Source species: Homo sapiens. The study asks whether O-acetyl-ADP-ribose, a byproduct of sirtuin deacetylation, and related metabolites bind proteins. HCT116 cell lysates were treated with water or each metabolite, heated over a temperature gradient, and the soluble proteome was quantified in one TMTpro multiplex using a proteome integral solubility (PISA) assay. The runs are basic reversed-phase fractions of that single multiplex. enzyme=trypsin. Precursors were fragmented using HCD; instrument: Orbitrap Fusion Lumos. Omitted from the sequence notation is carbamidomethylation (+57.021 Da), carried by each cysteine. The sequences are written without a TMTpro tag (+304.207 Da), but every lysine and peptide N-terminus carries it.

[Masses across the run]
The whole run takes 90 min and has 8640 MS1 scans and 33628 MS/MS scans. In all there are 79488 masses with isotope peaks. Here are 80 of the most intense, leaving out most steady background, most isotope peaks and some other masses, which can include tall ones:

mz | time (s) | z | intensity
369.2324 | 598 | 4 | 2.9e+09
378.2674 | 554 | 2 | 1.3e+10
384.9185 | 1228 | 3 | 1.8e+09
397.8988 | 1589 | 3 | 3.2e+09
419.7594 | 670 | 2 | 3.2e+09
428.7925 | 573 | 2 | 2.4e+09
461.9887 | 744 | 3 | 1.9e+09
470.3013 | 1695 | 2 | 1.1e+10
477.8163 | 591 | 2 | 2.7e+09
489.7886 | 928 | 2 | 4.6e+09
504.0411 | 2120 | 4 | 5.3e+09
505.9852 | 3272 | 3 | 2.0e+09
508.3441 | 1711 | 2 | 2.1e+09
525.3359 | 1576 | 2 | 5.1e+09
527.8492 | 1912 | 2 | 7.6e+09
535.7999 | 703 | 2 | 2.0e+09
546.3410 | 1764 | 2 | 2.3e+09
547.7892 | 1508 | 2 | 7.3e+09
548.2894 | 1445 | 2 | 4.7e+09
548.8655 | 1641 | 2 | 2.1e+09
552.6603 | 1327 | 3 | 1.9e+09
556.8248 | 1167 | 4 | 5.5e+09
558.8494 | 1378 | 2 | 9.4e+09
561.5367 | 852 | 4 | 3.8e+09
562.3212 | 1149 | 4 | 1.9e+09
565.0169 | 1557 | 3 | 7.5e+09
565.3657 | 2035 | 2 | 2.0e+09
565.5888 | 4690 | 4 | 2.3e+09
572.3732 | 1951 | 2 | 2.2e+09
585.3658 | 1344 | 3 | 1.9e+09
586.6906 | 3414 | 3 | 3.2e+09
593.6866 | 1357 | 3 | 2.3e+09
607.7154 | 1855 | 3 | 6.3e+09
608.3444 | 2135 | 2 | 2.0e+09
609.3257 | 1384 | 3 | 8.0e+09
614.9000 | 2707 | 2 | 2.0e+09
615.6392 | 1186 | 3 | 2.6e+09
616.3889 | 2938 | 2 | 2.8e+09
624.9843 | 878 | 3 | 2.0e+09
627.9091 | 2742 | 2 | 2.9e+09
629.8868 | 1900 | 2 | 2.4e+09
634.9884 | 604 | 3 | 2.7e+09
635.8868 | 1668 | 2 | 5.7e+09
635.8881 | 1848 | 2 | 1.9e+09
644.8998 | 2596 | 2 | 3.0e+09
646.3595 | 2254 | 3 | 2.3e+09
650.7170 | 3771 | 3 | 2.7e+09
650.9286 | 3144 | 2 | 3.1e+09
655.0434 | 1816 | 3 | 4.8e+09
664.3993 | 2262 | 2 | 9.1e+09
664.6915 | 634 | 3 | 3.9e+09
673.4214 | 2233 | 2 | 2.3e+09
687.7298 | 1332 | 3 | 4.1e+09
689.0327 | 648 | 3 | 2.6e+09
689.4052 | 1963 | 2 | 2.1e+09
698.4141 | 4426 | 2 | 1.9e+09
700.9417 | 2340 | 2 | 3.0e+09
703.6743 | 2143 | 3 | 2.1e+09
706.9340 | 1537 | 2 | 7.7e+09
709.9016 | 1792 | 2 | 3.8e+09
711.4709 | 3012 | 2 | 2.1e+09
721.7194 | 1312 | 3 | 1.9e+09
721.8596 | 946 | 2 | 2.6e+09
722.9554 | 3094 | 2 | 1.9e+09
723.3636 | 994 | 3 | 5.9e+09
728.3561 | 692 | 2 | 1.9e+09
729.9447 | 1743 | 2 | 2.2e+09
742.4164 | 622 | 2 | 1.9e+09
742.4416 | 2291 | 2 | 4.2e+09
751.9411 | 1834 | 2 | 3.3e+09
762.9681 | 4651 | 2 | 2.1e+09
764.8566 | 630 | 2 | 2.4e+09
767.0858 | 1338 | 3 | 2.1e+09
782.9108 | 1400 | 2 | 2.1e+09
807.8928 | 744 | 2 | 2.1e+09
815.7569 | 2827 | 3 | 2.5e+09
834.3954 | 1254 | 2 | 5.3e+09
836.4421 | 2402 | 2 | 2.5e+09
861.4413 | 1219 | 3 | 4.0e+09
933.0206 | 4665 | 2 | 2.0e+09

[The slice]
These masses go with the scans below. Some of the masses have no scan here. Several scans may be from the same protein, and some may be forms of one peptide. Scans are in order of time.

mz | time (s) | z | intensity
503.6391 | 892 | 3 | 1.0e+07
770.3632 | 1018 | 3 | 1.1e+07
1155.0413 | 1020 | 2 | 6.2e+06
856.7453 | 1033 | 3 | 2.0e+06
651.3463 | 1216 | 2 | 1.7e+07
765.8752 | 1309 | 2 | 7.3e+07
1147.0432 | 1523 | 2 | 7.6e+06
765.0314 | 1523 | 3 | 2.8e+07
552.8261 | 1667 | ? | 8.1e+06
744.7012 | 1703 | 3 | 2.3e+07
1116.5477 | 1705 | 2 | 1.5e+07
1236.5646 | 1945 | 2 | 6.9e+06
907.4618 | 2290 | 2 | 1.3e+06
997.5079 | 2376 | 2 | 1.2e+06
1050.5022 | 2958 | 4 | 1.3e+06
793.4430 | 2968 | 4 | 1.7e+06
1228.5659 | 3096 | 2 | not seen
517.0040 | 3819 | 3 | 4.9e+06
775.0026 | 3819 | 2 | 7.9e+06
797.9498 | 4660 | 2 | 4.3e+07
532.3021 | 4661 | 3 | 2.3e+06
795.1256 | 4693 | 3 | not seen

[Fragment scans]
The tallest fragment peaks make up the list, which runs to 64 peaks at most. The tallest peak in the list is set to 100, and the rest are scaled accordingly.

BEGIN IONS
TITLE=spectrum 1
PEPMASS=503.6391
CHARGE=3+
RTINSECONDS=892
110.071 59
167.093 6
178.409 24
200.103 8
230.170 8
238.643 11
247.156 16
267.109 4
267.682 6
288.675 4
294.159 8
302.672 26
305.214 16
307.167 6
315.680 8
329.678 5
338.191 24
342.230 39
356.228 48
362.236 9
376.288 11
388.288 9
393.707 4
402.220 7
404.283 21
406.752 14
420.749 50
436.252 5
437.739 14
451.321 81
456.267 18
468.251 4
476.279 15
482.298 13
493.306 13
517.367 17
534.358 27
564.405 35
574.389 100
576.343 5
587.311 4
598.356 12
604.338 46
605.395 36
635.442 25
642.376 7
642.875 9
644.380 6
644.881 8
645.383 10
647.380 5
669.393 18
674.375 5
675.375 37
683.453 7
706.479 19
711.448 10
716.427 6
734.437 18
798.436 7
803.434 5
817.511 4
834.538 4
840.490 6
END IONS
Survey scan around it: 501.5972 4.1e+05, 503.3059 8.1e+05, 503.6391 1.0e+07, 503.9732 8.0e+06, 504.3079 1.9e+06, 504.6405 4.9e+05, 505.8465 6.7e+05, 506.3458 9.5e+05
Labelled peaks:
y1 451.321
b3 604.338
b4 675.375
y2 564.405
y3 635.442
y4 706.479
whole tag 305.214
b2 476.279
b1 362.236
a3 576.343
b5 803.434
a4 647.380
y5 834.538
y5-NH3 817.511
b3-NH3 587.311
Shortlist:
  GNQAQAALK - high

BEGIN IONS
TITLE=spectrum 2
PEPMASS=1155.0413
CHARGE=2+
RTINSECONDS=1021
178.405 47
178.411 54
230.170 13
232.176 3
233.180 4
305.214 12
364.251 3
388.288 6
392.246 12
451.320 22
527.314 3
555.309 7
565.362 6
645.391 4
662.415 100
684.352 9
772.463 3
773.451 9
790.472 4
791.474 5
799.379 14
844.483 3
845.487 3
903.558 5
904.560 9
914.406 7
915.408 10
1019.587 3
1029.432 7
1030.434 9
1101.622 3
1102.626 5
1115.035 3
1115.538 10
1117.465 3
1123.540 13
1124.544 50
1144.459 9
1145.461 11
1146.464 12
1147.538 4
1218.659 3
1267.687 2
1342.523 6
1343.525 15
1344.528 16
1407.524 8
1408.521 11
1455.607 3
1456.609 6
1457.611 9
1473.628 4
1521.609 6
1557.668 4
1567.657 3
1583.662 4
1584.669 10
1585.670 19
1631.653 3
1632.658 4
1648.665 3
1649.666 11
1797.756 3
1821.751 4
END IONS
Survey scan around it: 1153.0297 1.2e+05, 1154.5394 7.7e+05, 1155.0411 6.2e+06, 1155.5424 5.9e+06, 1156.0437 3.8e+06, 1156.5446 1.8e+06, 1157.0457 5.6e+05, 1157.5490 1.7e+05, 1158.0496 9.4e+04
Labelled peaks:
y3 662.415
y1 451.320
b4 799.379
b1 392.246
b7 M+2 1146.464
whole tag 305.214
b7 M+1 1145.461
b3 684.352
b7 1144.459
y4-NH3 773.451
b2 555.309
b5 914.406
b6 1029.432
b9-CH4SO 1342.523
y2 565.362
y5 903.558
y4 790.472
b11-CH4SO 1583.662
y3-NH3 645.391
y4-H2O 772.463
a1 364.251
a2 527.314
b10-CH4SO 1455.607
y7-CH4SO 1101.622
Shortlist:
  SYEDDDDM[Oxidation]DLQPNK - high

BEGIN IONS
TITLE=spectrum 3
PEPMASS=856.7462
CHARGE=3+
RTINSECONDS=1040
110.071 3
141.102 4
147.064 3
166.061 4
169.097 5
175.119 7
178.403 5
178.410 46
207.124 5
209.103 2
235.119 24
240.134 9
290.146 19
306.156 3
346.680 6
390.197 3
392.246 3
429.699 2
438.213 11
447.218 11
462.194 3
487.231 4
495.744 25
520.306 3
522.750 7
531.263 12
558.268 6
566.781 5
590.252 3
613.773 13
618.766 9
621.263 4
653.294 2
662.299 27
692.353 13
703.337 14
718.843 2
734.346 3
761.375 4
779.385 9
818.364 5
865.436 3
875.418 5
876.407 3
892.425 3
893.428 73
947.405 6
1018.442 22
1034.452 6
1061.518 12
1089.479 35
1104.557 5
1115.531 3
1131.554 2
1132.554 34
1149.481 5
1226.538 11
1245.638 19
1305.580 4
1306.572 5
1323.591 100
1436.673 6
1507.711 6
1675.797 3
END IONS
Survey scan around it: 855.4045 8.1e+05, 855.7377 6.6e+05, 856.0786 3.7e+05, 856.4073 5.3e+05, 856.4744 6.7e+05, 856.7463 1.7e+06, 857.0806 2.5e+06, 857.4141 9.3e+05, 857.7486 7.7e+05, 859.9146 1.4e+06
Labelled peaks:
y12 1323.591
b6 893.428
y10 1089.479
b9 1132.554
y12++ 662.299
PH internal 235.119
y9 1018.442
y2 290.146
b10 1245.638
y6 703.337
b4 692.353
y11++ 613.773
b8 1061.518
y11 1226.538
PAA internal 240.134
b5 779.385
y1 175.119
y8 947.405
y14 1507.711
y13 1436.673
y12-NH3 1306.572
b6-H2O 875.418
y7 818.364
PH-CO internal 207.124
PA internal 169.097
a9 1104.557
PHAAED internal 621.263
y12-H2O 1305.580
PA-CO internal 141.102
b5-H2O 761.375
imm. H 110.071
y4 462.194
a6 865.436
b1 392.246
y16 1675.797
b6-NH3 876.407
b2 520.306
b9-NH3 1115.531
PHA internal 306.156
y5 590.252
y12-H2O++ 653.294
HA internal 209.103
y13++ 718.843
Shortlist:
  SQGDSNPAAIPHAAEDIQGDDR - high

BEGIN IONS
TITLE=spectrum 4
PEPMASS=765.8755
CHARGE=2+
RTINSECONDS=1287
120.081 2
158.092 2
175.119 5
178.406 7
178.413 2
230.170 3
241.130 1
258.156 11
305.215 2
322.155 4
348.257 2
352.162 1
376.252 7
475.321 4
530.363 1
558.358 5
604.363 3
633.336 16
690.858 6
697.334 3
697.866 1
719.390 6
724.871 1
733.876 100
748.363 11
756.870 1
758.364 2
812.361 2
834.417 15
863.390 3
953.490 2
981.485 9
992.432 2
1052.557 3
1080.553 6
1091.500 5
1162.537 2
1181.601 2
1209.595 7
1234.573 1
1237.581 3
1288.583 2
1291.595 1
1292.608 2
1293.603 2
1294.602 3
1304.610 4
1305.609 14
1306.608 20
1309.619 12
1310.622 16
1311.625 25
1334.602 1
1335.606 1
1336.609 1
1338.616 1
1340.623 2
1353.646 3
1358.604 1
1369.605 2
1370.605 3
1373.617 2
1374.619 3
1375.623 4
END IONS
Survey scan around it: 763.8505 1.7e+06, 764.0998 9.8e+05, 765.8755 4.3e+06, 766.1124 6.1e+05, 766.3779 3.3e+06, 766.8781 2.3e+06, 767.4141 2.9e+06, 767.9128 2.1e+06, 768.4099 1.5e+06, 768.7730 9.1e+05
Labelled peaks:
prec-CH4SO++ 733.876
y5-CH4SO 633.336
b5 834.417
y2-CH4SO 258.156
y6-CH4SO 748.363
b6 981.485
b8 1209.595
b1 376.252
b7 1080.553
b4 719.390
y1 175.119
y9-CH4SO 1091.500
b2 475.321
y2 322.155
y5 697.334
y7-CH4SO 863.390
b3 604.363
a7 1052.557
y8-CH4SO 992.432
a6 953.490
y6 812.361
imm. F 120.081
whole tag 305.215
a8 1181.601
a1 348.257
y1-NH3 158.092
prec-H2O++ 756.870
b9-H2O 1338.616
Shortlist:
  AVEDDFVEM[Oxidation]R - high

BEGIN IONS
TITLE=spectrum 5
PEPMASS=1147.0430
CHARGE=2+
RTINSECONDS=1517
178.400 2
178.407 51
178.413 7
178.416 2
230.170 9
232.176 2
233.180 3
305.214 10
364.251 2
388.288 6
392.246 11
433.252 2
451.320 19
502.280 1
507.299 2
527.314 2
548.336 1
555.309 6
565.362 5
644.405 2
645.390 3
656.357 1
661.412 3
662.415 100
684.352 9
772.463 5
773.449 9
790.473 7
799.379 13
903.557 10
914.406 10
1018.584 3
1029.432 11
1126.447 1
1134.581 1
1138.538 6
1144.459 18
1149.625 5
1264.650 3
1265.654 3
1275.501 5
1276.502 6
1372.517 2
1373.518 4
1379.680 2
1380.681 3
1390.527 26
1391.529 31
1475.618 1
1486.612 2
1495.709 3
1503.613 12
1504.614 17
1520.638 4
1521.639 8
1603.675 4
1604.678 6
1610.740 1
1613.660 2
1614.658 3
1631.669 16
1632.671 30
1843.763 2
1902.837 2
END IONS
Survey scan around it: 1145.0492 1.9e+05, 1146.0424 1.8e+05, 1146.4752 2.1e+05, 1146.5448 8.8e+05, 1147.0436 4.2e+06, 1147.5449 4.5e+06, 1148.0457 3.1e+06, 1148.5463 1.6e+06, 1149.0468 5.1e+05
Against scan 2, this peptide measures about 16.00 Da lighter. The peaks in common include scan 2's b5, b6, b7, y1, y2, y3, y4 and y5.
Labelled peaks:
y3 662.415
b9 M+1 1391.529
b11 M+1 1632.671
b9 1390.527
y1 451.320
b7 1144.459
b10 M+1 1504.614
b11 1631.669
b4 799.379
b10 1503.613
b6 1029.432
b1 392.246
whole tag 305.214
b5 914.406
y5 903.557
b3 684.352
y4-NH3 773.449
y4 790.473
b2 555.309
a11 M+1 1604.678
b8 M+1 1276.502
prec-NH3++ 1138.538
y7 1149.625
b8 1275.501
y4-H2O 772.463
y2 565.362
a11 1603.675
y6 1018.584
y8 M+1 1265.654
b11-H2O M+1 1614.658
y9 M+1 1380.681
y8 1264.650
y3-NH3 645.390
y3-H2O 644.405
y9 1379.680
a1 364.251
a2 527.314
b9-H2O 1372.517
b11-H2O 1613.660
b7-H2O 1126.447
y2-NH3 548.336
a3 656.357
a10 1475.618
Shortlist:
  SYEDDDDMDLQPNK - high

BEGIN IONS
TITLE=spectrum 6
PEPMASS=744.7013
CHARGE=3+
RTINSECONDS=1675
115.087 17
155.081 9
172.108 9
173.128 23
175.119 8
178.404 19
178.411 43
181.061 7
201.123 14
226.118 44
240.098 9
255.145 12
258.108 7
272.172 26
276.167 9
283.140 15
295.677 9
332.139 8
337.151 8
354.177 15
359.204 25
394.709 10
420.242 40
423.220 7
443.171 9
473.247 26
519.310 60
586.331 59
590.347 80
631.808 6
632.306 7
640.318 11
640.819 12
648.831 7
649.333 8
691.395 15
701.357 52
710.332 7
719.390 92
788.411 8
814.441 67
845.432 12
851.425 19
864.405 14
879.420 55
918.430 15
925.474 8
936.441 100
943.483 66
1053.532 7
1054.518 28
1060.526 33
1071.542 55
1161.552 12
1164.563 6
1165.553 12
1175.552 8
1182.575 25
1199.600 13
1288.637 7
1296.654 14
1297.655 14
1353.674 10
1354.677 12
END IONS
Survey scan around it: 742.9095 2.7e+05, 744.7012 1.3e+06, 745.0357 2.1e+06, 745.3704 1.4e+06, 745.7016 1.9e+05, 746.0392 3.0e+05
Labelled peaks:
b6 936.441
b4 719.390
b3 590.347
y7 814.441
y8 943.483
b2 519.310
y5 586.331
y9 1071.542
b5 879.420
y6 701.357
PQ internal 226.118
b1 420.242
y9-NH3 1054.518
y4 473.247
y2 272.172
y10-NH3 1182.575
y3 359.204
a5 851.425
PQQ internal 354.177
a4 691.395
b6-H2O 918.430
GPQ internal 283.140
y11 M+1 1297.655
y11 1296.654
y10 1199.600
y11-NH3++ M+1 640.819
y2-NH3 255.145
y12 M+1 1354.677
b8 1161.552
y11-NH3++ 640.318
y12 1353.674
CGPQ internal 443.171
QE-H2O internal 240.098
GP internal 155.081
y11++ M+1 649.333
y1 175.119
y8-H2O 925.474
y9-H2O 1053.532
QE internal 258.108
y11++ 648.831
Shortlist:
  DVAECGPQQELDLNSPR - high

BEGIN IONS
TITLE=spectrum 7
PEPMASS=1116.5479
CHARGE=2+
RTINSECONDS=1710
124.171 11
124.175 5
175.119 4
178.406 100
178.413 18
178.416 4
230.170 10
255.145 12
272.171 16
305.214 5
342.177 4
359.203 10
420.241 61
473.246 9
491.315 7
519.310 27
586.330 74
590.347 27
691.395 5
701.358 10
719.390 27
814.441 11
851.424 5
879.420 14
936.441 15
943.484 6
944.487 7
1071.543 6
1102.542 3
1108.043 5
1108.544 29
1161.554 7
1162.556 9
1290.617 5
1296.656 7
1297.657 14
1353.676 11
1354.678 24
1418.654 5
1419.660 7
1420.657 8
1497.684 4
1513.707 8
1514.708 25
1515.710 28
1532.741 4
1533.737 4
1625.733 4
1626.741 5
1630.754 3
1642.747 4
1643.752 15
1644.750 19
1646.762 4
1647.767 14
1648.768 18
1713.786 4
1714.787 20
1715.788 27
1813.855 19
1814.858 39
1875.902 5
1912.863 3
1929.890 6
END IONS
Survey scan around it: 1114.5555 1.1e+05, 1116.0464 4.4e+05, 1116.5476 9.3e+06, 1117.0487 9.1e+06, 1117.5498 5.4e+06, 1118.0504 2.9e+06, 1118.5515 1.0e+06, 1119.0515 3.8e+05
The same neutral mass as scan 6, at another charge. Shared peaks include scan 6's y4, y5, y6, y7, y8, y9, y11 and y12.
Labelled peaks:
y5 586.330
b1 420.241
b11-NH3 M+1 1515.710
b4 719.390
b2 519.310
b3 590.347
b11-NH3 1514.708
y2 272.171
b6 936.441
b5 879.420
y2-NH3 255.145
y7 814.441
y12 1353.676
y3 359.203
y6 701.358
y4 473.246
b8 M+1 1162.556
y13 1513.707
b10 M+2 1420.657
y11 1296.656
b10 M+1 1419.660
y8 M+1 944.487
a2 491.315
b8 1161.554
y8 943.484
y9 1071.543
whole tag 305.214
a5 851.424
a4 691.395
b10 1418.654
prec-NH3++ 1108.043
y14-NH3 M+1 1626.741
y1 175.119
y3-NH3 342.177
y14-NH3 1625.733
b12 1646.762
y14 1642.747
y15 1713.786
Shortlist:
  DVAECGPQQELDLNSPR - high

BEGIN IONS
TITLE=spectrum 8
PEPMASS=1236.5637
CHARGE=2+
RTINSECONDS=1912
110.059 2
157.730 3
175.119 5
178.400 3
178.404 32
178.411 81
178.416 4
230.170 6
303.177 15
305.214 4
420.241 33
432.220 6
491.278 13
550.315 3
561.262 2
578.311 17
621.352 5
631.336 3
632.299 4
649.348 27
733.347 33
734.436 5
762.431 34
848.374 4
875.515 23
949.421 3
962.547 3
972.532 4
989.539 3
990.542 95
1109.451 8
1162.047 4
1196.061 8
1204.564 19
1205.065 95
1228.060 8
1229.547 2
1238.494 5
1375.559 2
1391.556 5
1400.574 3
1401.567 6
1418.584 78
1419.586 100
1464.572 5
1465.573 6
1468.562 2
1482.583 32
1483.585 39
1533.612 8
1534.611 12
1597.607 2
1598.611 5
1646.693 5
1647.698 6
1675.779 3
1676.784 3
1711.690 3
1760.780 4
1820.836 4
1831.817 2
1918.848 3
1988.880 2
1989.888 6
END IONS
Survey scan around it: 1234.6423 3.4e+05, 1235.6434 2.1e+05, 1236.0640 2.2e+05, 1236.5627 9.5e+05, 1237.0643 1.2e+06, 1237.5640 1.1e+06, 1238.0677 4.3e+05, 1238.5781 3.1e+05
Labelled peaks:
y12-CH4SO M+1 1419.586
b7 990.542
y12-CH4SO 1418.584
y12 M+1 1483.585
b5 762.431
y6 733.347
b1 420.241
y12 1482.583
b4 649.348
b6 875.515
prec-CH4SO++ 1204.564
b3 578.311
y2 303.177
b2 491.278
y13-CH4SO M+1 1534.611
y13-CH4SO 1533.612
y9 1109.451
y3 432.220
y12-H2O M+1 1465.573
y14-CH4SO M+1 1647.698
a4 621.352
a5 734.436
y12-H2O 1464.572
y10 1238.494
y1 175.119
y14-CH4SO 1646.693
y7 848.374
y5 632.299
whole tag 305.214
b7-H2O 972.532
a7 962.547
a3 550.315
b13-CH4SO M+1 1676.784
b4-H2O 631.336
y8 949.421
b13-CH4SO 1675.779
y13 1597.607
y4 561.262
y18-CH4SO 1988.880
Shortlist:
  DASALLDPM[Oxidation]ECTDTAEEQR - high

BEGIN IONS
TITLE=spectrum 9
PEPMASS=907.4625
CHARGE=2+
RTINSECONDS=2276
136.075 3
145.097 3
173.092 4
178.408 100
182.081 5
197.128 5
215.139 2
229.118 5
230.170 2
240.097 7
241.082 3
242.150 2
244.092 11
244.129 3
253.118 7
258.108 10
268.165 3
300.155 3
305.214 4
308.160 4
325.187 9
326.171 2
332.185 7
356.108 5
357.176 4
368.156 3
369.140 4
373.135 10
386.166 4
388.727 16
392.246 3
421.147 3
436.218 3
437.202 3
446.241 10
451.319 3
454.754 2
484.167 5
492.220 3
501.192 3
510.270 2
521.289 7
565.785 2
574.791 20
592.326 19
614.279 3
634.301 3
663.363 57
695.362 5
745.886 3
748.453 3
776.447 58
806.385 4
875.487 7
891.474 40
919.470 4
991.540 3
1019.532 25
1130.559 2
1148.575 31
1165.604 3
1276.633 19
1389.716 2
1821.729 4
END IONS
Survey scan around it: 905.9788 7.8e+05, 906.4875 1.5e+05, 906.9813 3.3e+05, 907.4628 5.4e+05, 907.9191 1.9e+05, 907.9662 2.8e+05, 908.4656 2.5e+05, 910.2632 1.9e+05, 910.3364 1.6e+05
Labelled peaks:
b5 776.447
b4 663.363
b6 891.474
b8 1148.575
b7 1019.532
b3 592.326
b9 1276.633
DQ internal 244.092
QE internal 258.108
DQE internal 373.135
y2 253.118
QE-H2O internal 240.097
b2 521.289
LD internal 229.118
IT-H2O internal 197.128
y1 182.081
LDQ internal 357.176
whole tag 305.214
QEQ internal 386.166
TA internal 173.092
a7 991.540
TA-CO internal 145.097
a5 748.453
b1 392.246
imm. Y 136.075
ALD internal 300.155
QEQ-H2O internal 368.156
DQEQ internal 501.192
TAA internal 244.129
QI internal 242.150
b8-H2O 1130.559
IT internal 215.139
b10 1389.716
Shortlist:
  SEAALDQEQITAAY - high

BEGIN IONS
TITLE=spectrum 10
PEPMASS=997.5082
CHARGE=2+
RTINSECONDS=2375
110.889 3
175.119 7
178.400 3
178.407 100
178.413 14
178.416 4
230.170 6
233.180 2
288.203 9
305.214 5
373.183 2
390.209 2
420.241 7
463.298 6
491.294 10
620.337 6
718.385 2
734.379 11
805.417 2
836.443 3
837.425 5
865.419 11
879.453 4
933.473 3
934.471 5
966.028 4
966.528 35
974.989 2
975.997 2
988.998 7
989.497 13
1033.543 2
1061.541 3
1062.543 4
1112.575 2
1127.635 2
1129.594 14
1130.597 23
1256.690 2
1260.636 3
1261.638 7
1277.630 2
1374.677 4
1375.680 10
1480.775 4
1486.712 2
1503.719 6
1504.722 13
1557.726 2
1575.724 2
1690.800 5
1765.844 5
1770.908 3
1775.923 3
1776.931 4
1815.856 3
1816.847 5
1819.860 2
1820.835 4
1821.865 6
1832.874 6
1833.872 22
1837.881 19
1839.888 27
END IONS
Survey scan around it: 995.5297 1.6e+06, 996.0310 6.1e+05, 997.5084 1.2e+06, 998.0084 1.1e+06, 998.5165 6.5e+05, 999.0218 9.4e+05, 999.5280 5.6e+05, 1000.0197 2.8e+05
Labelled peaks:
y10 1129.594
prec-NH3++ M+1 989.497
b3 734.379
b4 865.419
b1 491.294
prec-NH3++ 988.998
y1 175.119
b2 620.337
y13 1503.719
a1 463.298
whole tag 305.214
a4 837.425
y12 1374.677
y8 933.473
y11 1260.636
b6 1061.541
y3 390.209
y6 718.385
y10-NH3 1112.575
a6 1033.543
y3-NH3 373.183
Shortlist:
  WENMPVSQSLQTNR - high

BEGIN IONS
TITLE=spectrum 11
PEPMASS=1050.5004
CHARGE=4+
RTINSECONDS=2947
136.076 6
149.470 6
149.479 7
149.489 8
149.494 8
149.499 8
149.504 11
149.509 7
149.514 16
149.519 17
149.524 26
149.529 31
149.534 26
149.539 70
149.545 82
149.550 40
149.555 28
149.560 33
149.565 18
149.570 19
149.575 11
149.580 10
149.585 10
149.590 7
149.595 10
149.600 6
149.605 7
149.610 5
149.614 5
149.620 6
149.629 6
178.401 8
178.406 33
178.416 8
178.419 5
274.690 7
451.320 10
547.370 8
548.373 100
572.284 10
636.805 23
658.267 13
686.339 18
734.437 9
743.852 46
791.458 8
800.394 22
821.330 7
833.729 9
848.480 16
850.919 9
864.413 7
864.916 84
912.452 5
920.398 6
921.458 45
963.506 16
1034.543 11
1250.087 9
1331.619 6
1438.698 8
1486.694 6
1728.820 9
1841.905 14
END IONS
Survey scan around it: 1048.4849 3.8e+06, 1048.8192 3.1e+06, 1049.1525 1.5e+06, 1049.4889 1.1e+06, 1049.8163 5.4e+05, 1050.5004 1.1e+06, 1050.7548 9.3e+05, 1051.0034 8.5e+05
Labelled peaks:
y2 548.373
b12++ 864.916
b10++ 743.852
b13++ 921.458
b8++ 636.805
b11++ 800.394
b9++ 686.339
y6 848.480
y7 963.506
b13 1841.905
PSTENE internal 658.267
y8 1034.543
y1 451.320
b7++ 572.284
b12 1728.820
y14++ 850.919
b19++ 1250.087
y4 734.437
y5 791.458
y12 1438.698
y2++ 274.690
b10 1486.694
imm. Y 136.076
b20++ 1331.619
b13-H2O++ 912.452
Shortlist:
  QEVESHEEVDLELPSTENEYVSTSEADGGGEPK - high

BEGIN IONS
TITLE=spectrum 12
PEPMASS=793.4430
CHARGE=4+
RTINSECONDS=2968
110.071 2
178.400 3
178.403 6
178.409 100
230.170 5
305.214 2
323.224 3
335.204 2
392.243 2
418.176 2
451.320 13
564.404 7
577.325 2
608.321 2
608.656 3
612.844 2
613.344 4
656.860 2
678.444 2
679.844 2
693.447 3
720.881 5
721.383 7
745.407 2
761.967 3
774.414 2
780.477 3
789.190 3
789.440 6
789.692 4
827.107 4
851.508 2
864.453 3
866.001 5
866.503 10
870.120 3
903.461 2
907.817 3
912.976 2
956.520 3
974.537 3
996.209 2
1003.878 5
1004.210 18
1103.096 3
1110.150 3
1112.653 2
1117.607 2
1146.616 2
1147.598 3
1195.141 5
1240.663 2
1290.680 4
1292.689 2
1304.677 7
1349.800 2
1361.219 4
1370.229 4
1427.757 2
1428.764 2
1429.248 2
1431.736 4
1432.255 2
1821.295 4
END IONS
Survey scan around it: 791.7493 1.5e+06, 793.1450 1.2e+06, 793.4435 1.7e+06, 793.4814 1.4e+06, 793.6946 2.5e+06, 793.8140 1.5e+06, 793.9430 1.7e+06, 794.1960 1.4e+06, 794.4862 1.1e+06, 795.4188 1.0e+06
Labelled peaks:
y1 451.320
b11++ M+1 721.383
y2 564.404
prec-NH3++++ M+1 789.440
b11++ 720.881
y13++ 866.001
prec-NH3++++ M+2 789.692
prec-NH3++++ 789.190
b14+++ M+1 608.656
y4 780.477
y3 693.447
b9++ 612.844
b4-NH3++ 335.204
b14+++ 608.321
y5 851.508
b5++ 392.243
whole tag 305.214
b14-NH3++ 903.461
b8++ 577.325
Shortlist:
  GR[Methyl]GPPPSWASEPERPSILSASELK - very low

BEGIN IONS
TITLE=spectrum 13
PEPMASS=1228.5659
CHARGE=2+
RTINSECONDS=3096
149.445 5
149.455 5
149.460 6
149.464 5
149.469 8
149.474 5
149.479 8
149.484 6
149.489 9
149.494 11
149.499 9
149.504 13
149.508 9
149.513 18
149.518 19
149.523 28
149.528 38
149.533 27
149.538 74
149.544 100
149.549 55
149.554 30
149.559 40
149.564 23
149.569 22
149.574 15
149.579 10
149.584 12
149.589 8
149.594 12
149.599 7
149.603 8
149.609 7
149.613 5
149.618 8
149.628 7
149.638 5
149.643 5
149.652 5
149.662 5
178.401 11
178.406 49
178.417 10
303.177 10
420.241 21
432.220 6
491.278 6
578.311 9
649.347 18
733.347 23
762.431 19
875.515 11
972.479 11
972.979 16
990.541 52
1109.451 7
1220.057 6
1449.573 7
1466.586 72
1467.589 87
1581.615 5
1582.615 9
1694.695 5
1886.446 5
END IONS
Relative to scan 8, this peptide measures about 16.00 Da lighter. Recurring here: scan 8's b4, b5, b6, b7, y2, y3, y6 and y9. Shifted by that mass: scan 8's y12 to 1466.586, y13 to 1581.615.
Labelled peaks:
y12 M+1 1467.589
y12 1466.586
b7 990.541
y6 733.347
b1 420.241
b5 762.431
b4 649.347
b6 875.515
y2 303.177
b3 578.311
y13 M+1 1582.615
y12-NH3 1449.573
y9 1109.451
b2 491.278
y3 432.220
prec-NH3++ 1220.057
y14 1694.695
y13 1581.615
Shortlist:
  DASALLDPMECTDTAEEQR - high

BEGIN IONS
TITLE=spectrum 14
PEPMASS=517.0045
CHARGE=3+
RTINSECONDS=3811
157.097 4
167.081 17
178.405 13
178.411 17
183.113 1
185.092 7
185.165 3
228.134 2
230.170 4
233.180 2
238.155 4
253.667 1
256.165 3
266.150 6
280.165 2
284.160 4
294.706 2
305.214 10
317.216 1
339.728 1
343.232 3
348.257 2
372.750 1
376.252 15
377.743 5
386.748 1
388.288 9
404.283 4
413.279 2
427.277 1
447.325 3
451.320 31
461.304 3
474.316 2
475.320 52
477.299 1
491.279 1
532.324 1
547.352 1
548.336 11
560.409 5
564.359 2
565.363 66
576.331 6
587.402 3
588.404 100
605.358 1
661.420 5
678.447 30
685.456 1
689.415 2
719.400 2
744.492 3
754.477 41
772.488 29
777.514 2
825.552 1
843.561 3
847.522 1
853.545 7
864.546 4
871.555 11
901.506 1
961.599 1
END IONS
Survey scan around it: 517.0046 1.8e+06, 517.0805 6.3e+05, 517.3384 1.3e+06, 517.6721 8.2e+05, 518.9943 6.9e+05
Labelled peaks:
b3 588.404
y2 565.363
b2 475.320
b5-H2O 754.477
y1 451.320
y3 678.447
b5 772.488
PS-H2O internal 167.081
b1 376.252
b6 871.555
y2-NH3 548.336
whole tag 305.214
b6-H2O 853.545
PS internal 185.092
PSV-H2O internal 266.150
a3 560.409
y3-NH3 661.420
y5 864.546
PSV internal 284.160
PS-CO internal 157.097
a2 447.325
a6 843.561
a5 744.492
y4 777.514
a1 348.257
LN internal 228.134
b4 685.456
y3++ 339.728
y5-NH3 847.522
y6 961.599
y2-H2O 547.352
Shortlist:
  AVLPSVLNK - high

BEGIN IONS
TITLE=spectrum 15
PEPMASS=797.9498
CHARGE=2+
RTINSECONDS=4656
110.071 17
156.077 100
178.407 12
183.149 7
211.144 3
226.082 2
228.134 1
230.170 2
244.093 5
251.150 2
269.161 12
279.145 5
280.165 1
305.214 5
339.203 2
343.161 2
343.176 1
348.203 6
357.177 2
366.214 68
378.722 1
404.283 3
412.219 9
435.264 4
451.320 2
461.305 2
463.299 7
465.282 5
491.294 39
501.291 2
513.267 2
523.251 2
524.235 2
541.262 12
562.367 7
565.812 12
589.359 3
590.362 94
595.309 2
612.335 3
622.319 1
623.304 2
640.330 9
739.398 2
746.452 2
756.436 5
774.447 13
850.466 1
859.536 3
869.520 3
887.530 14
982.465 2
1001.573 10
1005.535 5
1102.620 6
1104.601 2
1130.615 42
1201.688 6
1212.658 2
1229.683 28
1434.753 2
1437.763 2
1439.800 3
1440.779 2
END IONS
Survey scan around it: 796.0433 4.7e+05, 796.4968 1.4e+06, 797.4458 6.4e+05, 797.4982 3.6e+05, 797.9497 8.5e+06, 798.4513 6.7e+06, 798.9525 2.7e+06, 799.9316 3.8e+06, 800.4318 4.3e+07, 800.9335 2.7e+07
Labelled peaks:
y1 156.077
b2 590.362
y3 366.214
b7 1130.615
b1 491.294
b8 1229.683
imm. H 110.071
b5 887.530
b4 774.447
y2 269.161
PSLNE internal 541.262
b6 1001.573
PSLNEV internal 640.330
PSLN internal 412.219
a1 463.299
a2 562.367
PL-CO internal 183.149
a7 1102.620
y3-H2O 348.203
a8 1201.688
NE internal 244.093
y4 465.282
b4-H2O 756.436
y9 1005.535
whole tag 305.214
a5 859.536
PL internal 211.144
b5-H2O 869.520
NE-H2O internal 226.082
NEV internal 343.161
b8-NH3 1212.658
y2-H2O 251.150
LNE internal 357.177
y10 1104.601
a4 746.452
LN internal 228.134
Shortlist:
  WVPSLNEVPLH - high

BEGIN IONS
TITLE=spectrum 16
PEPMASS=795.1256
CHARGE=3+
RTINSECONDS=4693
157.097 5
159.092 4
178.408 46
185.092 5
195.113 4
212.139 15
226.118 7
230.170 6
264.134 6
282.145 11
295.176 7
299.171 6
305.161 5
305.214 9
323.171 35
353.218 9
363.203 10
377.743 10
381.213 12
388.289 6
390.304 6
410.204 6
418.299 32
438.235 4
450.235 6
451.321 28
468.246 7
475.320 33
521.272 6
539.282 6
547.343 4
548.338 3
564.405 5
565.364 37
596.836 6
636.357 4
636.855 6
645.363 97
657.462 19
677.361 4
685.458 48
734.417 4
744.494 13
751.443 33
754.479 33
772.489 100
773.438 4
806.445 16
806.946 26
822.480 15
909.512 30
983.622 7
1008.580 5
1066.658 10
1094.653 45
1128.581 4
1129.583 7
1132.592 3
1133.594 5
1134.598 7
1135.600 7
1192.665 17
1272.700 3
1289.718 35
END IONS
Labelled peaks:
b5 772.489
y9++ 645.363
b4 685.458
b8 1094.653
y2 565.364
y9 1289.718
PPQ internal 323.171
b2 475.320
y3 751.443
b5-H2O 754.479
b1 418.299
y5 909.512
y1 451.321
y12++ M+1 806.946
a4 657.462
y8 1192.665
y12++ 806.445
y4 822.480
a5 744.494
PPSV internal 381.213
SPP internal 282.145
a8 1066.658
whole tag 305.214
PQ internal 226.118
PPSVS internal 468.246
y8++ 596.836
SPPQ internal 410.204
PPSVSA internal 539.282
SPP-H2O internal 264.134
a1 390.304
y9-NH3++ 636.855
y6 1008.580
SP internal 185.092
SP-CO internal 157.097
imm. W 159.092
PP internal 195.113
y9-H2O++ 636.357
y3-NH3 734.417
y9-NH3 1272.700
y2-NH3 548.338
Shortlist:
  LGPISPPQPPSVSAWNK - high

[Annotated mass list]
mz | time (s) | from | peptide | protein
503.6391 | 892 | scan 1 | GNQAQAALK | PRRC2C
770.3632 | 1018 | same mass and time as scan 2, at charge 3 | SYEDDDDM[Oxidation]DLQPNK | MCMBP
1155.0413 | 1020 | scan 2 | SYEDDDDM[Oxidation]DLQPNK | MCMBP
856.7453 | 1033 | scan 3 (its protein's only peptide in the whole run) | SQGDSNPAAIPHAAEDIQGDDR | PAFAH1B2 (rests on one peptide)
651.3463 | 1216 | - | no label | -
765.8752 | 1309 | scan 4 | AVEDDFVEM[Oxidation]R | MCMBP
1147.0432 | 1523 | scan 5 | SYEDDDDMDLQPNK | MCMBP
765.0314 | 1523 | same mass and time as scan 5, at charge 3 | SYEDDDDMDLQPNK | MCMBP
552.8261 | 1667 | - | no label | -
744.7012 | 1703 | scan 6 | DVAECGPQQELDLNSPR | MCMBP
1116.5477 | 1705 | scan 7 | DVAECGPQQELDLNSPR | MCMBP
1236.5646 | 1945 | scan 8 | DASALLDPM[Oxidation]ECTDTAEEQR | MCMBP
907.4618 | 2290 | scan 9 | SEAALDQEQITAAY | PRRC2C
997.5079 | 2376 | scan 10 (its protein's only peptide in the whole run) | WENMPVSQSLQTNR | VPS36 (rests on one peptide)
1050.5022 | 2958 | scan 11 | QEVESHEEVDLELPSTENEYVSTSEADGGGEPK | WBP4
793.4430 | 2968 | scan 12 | GR[Methyl]GPPPSWASEPERPSILSASELK (only a guess) | PRRC2C, if the peptide is right
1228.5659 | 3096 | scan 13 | DASALLDPMECTDTAEEQR | MCMBP
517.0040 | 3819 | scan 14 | AVLPSVLNK | MCMBP
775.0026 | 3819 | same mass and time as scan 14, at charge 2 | AVLPSVLNK | MCMBP
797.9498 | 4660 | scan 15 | WVPSLNEVPLH | MCMBP
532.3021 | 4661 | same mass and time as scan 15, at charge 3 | WVPSLNEVPLH | MCMBP
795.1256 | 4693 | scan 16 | LGPISPPQPPSVSAWNK | PRRC2C

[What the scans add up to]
- Scans 1, 9 and 16: 3 peptides of Protein PRRC2C (PRRC2C, Q9Y520). These scans cover residues 834-847, 2009-2025 and 2796-2804 of its 2896 residues. Scan 12 may belong here too.
- Scans 2, 4, 5, 6, 7, 8, 13, 14 and 15: 6 peptides of Mini-chromosome maintenance complex-binding protein (MCMBP, Q9BTE3). These scans cover residues 48-58, 104-120, 167-180, 277-295, 542-550 and 572-581 of its 642 residues.